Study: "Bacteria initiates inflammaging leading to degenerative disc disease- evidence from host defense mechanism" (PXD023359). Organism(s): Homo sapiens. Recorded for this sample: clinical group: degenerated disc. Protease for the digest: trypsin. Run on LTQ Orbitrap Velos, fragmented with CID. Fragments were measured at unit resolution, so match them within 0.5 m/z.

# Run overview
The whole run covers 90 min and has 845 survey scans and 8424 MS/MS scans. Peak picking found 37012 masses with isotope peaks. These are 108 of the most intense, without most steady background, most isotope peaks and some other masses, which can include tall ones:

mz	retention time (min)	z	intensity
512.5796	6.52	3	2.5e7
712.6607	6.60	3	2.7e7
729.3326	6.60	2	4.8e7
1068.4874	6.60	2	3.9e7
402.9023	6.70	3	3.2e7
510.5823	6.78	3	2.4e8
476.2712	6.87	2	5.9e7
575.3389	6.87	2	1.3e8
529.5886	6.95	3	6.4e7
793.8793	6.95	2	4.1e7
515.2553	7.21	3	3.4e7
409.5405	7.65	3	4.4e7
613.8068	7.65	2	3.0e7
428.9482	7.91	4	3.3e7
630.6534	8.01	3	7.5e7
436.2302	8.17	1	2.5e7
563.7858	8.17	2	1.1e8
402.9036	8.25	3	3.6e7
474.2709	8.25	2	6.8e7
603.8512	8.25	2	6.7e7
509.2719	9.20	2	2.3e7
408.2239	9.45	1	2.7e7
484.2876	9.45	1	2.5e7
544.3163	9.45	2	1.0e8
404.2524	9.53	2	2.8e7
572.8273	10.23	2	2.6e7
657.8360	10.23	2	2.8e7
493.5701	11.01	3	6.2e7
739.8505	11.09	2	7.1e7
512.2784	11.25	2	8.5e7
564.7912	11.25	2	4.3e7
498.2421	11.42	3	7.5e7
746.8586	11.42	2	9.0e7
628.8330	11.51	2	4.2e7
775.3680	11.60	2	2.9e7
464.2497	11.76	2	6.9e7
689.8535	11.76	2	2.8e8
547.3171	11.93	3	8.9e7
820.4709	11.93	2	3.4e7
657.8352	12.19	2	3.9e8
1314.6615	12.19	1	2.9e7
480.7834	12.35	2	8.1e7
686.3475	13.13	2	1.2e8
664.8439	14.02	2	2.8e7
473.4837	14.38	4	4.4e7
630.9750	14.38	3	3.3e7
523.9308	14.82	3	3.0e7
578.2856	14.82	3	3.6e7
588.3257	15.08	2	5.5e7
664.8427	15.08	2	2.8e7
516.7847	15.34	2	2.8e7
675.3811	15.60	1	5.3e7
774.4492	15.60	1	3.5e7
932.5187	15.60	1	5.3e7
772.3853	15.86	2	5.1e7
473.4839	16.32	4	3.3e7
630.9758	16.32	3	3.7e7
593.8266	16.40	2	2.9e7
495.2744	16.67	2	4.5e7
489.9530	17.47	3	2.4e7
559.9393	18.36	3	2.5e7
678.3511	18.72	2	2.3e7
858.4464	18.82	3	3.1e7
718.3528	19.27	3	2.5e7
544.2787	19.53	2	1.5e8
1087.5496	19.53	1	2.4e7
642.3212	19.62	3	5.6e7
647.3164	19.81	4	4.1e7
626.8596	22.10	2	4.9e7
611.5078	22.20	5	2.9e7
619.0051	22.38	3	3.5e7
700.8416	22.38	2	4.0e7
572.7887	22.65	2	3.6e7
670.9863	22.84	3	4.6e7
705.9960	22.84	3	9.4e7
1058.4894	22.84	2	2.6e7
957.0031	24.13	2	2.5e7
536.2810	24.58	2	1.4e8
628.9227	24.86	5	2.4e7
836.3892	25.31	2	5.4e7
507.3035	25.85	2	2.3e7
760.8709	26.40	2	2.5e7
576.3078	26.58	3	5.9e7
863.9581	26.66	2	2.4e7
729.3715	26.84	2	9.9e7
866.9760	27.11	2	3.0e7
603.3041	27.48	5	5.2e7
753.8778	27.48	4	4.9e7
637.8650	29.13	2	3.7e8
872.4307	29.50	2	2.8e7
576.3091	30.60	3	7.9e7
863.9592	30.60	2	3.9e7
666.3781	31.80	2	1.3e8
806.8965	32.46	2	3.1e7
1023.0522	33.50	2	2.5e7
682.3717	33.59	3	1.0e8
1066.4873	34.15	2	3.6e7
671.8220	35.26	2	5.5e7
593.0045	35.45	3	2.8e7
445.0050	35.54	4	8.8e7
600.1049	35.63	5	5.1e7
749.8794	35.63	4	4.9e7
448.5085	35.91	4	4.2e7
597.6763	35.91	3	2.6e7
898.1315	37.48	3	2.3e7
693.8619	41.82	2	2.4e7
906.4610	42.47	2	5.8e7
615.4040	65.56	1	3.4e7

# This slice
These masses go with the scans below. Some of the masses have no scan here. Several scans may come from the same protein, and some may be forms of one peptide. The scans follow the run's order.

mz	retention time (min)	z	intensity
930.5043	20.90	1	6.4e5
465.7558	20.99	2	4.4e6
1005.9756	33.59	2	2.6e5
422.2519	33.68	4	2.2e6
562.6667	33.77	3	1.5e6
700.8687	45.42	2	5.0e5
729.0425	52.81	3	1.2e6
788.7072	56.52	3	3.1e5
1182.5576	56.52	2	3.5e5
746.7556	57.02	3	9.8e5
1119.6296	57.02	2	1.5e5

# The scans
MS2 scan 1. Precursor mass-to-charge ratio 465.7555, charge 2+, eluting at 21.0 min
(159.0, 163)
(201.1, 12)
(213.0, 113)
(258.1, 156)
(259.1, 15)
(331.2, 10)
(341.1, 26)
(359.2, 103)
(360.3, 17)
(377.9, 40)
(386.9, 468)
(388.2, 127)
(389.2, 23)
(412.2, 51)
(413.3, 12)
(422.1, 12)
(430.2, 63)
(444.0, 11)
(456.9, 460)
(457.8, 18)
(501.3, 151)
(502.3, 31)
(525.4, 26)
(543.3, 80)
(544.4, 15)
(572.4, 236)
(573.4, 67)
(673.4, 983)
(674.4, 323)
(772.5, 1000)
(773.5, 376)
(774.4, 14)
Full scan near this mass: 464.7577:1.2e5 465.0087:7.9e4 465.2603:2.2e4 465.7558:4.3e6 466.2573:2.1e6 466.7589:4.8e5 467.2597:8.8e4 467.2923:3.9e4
Interpretation: SAVFHEIK
Chance of being right: 0.95
Also possible: -
Protein: Cartilage intermediate layer protein 1 (CILP, O75339)
Fragment assignments: 159.0: b2; 258.1: b3; 377.9: y6-H2O++; 386.9: y6++; 388.2: b4-NH3; 456.9: prec-H2O++; 673.4: y5; 674.4: y5 iso1; 772.5: y6; 773.5: y6 iso1

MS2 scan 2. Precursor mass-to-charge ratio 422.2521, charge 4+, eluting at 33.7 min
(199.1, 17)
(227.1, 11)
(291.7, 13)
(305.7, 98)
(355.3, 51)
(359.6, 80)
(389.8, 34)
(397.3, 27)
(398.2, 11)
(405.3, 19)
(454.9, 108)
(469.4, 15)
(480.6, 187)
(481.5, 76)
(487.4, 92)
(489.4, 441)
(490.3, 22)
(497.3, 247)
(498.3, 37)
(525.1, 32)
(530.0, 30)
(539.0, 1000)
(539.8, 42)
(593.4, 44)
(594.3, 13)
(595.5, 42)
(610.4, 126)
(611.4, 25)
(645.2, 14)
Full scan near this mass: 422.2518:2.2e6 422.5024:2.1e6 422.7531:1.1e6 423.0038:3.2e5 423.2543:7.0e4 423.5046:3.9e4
Interpretation: RIKPIVWPSLPDHK
Chance of being right: 0.90
Also possible: -
Protein: Interleukin-7 receptor subunit alpha (IL7R, P16871)
Fragment assignments: 397.3: y7++; 539.0: b9++

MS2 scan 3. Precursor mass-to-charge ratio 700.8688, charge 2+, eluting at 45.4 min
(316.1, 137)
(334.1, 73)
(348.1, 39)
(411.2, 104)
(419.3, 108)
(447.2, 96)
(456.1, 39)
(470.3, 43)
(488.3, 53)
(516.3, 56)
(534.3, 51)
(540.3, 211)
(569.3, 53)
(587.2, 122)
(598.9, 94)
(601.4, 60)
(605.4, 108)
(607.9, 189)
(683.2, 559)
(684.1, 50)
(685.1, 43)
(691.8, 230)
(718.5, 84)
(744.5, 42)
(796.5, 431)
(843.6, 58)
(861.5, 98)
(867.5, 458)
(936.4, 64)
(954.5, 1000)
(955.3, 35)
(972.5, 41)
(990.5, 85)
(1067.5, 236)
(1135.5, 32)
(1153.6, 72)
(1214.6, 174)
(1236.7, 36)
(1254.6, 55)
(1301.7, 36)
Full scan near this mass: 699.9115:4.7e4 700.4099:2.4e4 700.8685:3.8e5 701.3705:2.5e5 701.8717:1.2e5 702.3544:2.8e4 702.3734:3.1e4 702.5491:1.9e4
Interpretation: VSFLSALE[Methyl]EYTK
Chance of being right: 0.90
Also possible: -
Protein: Apolipoprotein A-I (APOA1, P02647)
Fragment assignments: 316.1: b3-H2O; 334.1: b3; 411.2: y3; 419.3: a4; 447.2: b4; 516.3: b5-H2O; 534.3: b5; 540.3: y4; 598.9: y10-H2O++; 605.4: b6; 607.9: y10++; 683.2: y5; 684.1: y5 iso1; 691.8: prec-H2O++; 718.5: b7; 796.5: y6; 843.6: b8-H2O; 861.5: b8; 867.5: y7; 936.4: y8-H2O; 954.5: y8; 955.3: y8 iso1; 972.5: b9-H2O; 990.5: b9; 1067.5: y9; 1135.5: b10-H2O; 1153.6: b10; 1214.6: y10; 1236.7: b11-H2O; 1254.6: b11; 1301.7: y11

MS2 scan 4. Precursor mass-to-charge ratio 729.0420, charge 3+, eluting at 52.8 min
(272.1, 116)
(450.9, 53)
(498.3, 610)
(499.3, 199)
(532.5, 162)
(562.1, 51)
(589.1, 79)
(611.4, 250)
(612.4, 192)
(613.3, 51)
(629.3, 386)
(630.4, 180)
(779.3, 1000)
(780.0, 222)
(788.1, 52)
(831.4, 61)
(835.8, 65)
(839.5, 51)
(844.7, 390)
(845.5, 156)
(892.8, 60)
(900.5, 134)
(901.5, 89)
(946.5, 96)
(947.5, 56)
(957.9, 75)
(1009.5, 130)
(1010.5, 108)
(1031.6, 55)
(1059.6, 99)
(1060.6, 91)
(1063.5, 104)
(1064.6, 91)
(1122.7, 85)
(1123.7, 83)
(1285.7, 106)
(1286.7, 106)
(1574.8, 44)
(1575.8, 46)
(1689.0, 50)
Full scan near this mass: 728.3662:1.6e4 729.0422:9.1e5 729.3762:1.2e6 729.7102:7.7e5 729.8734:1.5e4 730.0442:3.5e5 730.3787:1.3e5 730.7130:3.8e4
Interpretation: no confident match

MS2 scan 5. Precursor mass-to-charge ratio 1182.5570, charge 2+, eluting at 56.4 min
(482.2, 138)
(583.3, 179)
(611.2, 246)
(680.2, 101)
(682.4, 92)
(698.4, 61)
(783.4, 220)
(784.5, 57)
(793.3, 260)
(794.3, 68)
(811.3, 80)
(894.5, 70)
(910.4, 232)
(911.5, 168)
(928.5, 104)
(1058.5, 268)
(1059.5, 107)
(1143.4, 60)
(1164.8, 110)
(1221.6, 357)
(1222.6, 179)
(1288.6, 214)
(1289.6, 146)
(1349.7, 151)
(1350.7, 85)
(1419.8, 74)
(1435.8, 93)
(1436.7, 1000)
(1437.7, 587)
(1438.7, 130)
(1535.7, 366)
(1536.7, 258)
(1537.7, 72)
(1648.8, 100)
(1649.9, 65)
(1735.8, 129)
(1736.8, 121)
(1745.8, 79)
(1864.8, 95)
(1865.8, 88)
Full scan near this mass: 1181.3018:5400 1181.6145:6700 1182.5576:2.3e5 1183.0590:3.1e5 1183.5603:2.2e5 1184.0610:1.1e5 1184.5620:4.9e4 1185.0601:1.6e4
Interpretation: E[Methyl]PC[Carbamidomethyl]VESLVSQYFQTVTDYGK
Chance of being right: 0.60
Also possible: EPC[Carbamidomethyl]VE[Methyl]SLVSQYFQTVTDYGK 0.25; something unlisted 0.15
Protein: Apolipoprotein A-II (APOA2, P02652)
Fragment assignments under the best match: 482.2: y4 or b4-H2O; 583.3: y5; 611.2: b5-H2O; 682.4: y6; 698.4: b6-H2O; 783.4: y7; 784.5: y7 iso1; 811.3: b7-H2O; 894.5: y8-NH3; 910.4: b8-H2O; 911.5: y8; 928.5: b8; 1058.5: y9; 1059.5: y9 iso1; 1143.4: b10; 1221.6: y10; 1222.6: y10 iso1; 1288.6: b11-H2O; 1289.6: b11-H2O iso1; 1349.7: y11; 1350.7: y11 iso1; 1419.8: y12-NH3; 1435.8: b12-H2O; 1436.7: y12; 1437.7: y12 iso1; 1535.7: y13; 1536.7: y13 iso1; 1648.8: y14; 1649.9: y14 iso1; 1735.8: y15; 1736.8: y15 iso1; 1864.8: y16 or b16-H2O

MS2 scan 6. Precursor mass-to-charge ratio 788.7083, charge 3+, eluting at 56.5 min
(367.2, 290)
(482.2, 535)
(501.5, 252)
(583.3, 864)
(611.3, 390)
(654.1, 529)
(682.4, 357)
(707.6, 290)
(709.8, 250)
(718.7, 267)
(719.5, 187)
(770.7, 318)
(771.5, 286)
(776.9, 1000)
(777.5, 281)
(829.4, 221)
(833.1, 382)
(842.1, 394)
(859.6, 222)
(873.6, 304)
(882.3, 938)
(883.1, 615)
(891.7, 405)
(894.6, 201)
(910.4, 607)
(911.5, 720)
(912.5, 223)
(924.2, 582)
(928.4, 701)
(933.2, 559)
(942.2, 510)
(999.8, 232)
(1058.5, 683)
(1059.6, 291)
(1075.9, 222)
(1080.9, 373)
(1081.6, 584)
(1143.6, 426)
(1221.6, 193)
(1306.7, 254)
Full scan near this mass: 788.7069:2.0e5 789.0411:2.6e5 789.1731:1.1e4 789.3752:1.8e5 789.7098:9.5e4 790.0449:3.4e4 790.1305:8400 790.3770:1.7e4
Interpretation: E[Methyl]PC[Carbamidomethyl]VESLVSQYFQTVTDYGK
Chance of being right: 0.60
Also possible: EPC[Carbamidomethyl]VE[Methyl]SLVSQYFQTVTDYGK 0.25; something unlisted 0.15
Protein: Apolipoprotein A-II (APOA2, P02652)
Fragment assignments under the best match: 367.2: y3; 482.2: y4; 583.3: y5; 611.3: y10++ or b5-H2O; 654.1: b11++; 682.4: y6; 718.7: y12++ or b12-H2O++; 829.4: b7; 833.1: b14-H2O++; 842.1: b14++; 859.6: y15-H2O++; 891.7: b15++; 910.4: b8-H2O; 911.5: y8; 912.5: y8 iso1; 928.4: b8; 933.2: y16++; 942.2: b16++; 999.8: b17++; 1058.5: y9; 1059.6: y9 iso1; 1080.9: b18++; 1143.6: b10; 1221.6: y10; 1306.7: b11

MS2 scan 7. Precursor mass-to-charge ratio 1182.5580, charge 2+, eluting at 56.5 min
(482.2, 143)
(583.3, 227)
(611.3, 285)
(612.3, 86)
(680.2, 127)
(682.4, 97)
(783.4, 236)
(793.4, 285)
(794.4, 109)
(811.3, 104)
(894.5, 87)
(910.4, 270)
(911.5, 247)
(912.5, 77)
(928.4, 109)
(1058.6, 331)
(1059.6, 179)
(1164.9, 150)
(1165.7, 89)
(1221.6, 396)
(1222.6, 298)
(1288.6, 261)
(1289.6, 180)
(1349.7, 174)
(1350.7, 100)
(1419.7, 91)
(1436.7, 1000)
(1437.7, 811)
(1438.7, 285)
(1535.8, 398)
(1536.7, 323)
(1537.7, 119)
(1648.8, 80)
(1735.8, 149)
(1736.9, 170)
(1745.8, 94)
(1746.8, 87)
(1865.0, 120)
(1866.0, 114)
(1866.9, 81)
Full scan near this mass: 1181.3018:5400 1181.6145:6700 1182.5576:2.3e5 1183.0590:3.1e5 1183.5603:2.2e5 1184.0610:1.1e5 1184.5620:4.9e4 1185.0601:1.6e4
Interpretation: E[Methyl]PC[Carbamidomethyl]VESLVSQYFQTVTDYGK
Chance of being right: 0.60
Also possible: EPC[Carbamidomethyl]VE[Methyl]SLVSQYFQTVTDYGK 0.25; something unlisted 0.15
Protein: Apolipoprotein A-II (APOA2, P02652)
Fragment assignments under the best match: 482.2: y4 or b4-H2O; 583.3: y5; 611.3: b5-H2O; 612.3: b5-H2O iso1; 682.4: y6; 783.4: y7; 811.3: b7-H2O; 894.5: y8-NH3; 910.4: b8-H2O; 928.4: b8; 1058.6: y9; 1059.6: y9 iso1; 1221.6: y10; 1222.6: y10 iso1; 1288.6: b11-H2O; 1349.7: y11; 1350.7: y11 iso1; 1419.7: y12-NH3; 1436.7: y12; 1437.7: y12 iso1; 1535.8: y13; 1536.7: y13 iso1; 1648.8: y14; 1735.8: y15; 1736.9: y15 iso1; 1865.0: y16; 1866.0: y16 iso1

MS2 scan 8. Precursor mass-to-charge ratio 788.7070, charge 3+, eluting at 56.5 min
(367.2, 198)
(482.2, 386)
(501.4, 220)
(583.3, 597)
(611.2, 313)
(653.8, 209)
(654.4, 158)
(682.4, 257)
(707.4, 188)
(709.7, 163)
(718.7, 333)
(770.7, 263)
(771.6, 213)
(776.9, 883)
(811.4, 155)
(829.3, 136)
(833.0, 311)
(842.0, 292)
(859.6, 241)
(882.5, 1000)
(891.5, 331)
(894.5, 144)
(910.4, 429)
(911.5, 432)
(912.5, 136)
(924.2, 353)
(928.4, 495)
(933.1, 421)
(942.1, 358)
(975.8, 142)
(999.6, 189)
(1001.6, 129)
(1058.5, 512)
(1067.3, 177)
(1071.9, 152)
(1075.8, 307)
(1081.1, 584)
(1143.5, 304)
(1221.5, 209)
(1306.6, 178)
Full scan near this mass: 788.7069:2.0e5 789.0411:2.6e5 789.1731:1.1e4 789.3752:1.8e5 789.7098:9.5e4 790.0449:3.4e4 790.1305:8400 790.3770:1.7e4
Interpretation: E[Methyl]PC[Carbamidomethyl]VESLVSQYFQTVTDYGK
Chance of being right: 0.70
Also possible: EPC[Carbamidomethyl]VE[Methyl]SLVSQYFQTVTDYGK 0.15; something unlisted 0.15
Protein: Apolipoprotein A-II (APOA2, P02652)
Fragment assignments under the best match: 367.2: y3; 482.2: y4; 583.3: y5; 611.2: y10++ or b5-H2O; 653.8: b11++; 682.4: y6; 718.7: y12++; 811.4: b7-H2O; 829.3: b7; 833.0: b14-H2O++; 842.0: b14++; 859.6: y15-H2O++; 882.5: b15-H2O++; 891.5: b15++; 894.5: y8-NH3; 910.4: b8-H2O; 911.5: y8; 912.5: y8 iso1; 928.4: b8; 933.1: y16++; 942.1: b16++; 999.6: b17++; 1058.5: y9; 1081.1: b18++; 1143.5: b10; 1221.5: y10; 1306.6: b11

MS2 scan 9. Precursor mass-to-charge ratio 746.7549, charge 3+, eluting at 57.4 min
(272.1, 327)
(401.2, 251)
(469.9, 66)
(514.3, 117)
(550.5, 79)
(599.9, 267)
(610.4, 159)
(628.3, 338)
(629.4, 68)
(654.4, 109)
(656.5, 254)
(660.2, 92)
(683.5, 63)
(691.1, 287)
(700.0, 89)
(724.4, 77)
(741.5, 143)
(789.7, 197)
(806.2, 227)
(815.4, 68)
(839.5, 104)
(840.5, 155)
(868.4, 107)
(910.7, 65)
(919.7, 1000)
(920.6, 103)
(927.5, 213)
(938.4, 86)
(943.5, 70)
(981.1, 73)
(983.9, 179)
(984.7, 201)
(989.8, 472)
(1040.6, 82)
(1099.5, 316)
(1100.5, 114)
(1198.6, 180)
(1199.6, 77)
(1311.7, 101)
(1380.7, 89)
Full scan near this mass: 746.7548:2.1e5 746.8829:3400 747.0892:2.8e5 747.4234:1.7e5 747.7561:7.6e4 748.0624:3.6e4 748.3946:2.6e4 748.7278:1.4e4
Interpretation: FLPSEQIQGVVISVINLEPR
Chance of being right: 0.99
Also possible: -
Protein: Cartilage intermediate layer protein 1 (CILP, O75339)
Fragment assignments: 272.1: y2; 401.2: y3; 514.3: y4; 550.5: b10++; 599.9: b11++; 628.3: y5; 629.4: y5 iso1; 656.5: b12++; 691.1: b13-H2O++; 700.0: b13++; 724.4: y6-NH3; 741.5: y6; 806.2: b15++; 815.4: b7; 840.5: y7; 910.7: b17-H2O++; 919.7: b17++; 927.5: y8; 943.5: b8; 983.9: b18++; 989.8: y18++; 1040.6: y9; 1099.5: b10; 1100.5: b10 iso1; 1198.6: b11; 1199.6: b11 iso1; 1311.7: b12; 1380.7: b13-H2O

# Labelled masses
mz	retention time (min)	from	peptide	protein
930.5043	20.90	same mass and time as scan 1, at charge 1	SAVFHEIK	CILP
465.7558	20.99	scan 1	SAVFHEIK	CILP
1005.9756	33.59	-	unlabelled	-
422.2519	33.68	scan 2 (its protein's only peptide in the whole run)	RIKPIVWPSLPDHK	IL7R (rests on one peptide)
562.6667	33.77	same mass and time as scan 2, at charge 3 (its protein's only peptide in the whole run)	RIKPIVWPSLPDHK	IL7R (rests on one peptide)
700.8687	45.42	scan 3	VSFLSALE[Methyl]EYTK	APOA1
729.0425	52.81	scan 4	unlabelled	-
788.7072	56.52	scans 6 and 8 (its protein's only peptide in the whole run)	E[Methyl]PC[Carbamidomethyl]VESLVSQYFQTVTDYGK (site uncertain)	APOA2 (rests on one peptide)
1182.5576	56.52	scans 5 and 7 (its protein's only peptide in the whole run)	E[Methyl]PC[Carbamidomethyl]VESLVSQYFQTVTDYGK (site uncertain)	APOA2 (rests on one peptide)
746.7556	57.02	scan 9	FLPSEQIQGVVISVINLEPR	CILP
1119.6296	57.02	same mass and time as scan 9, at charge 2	FLPSEQIQGVVISVINLEPR	CILP

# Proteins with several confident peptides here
- Scans 1 and 9: 2 peptides of Cartilage intermediate layer protein 1 (CILP, O75339). These scans cover residues 562-569 and 764-783 of its 1184 residues.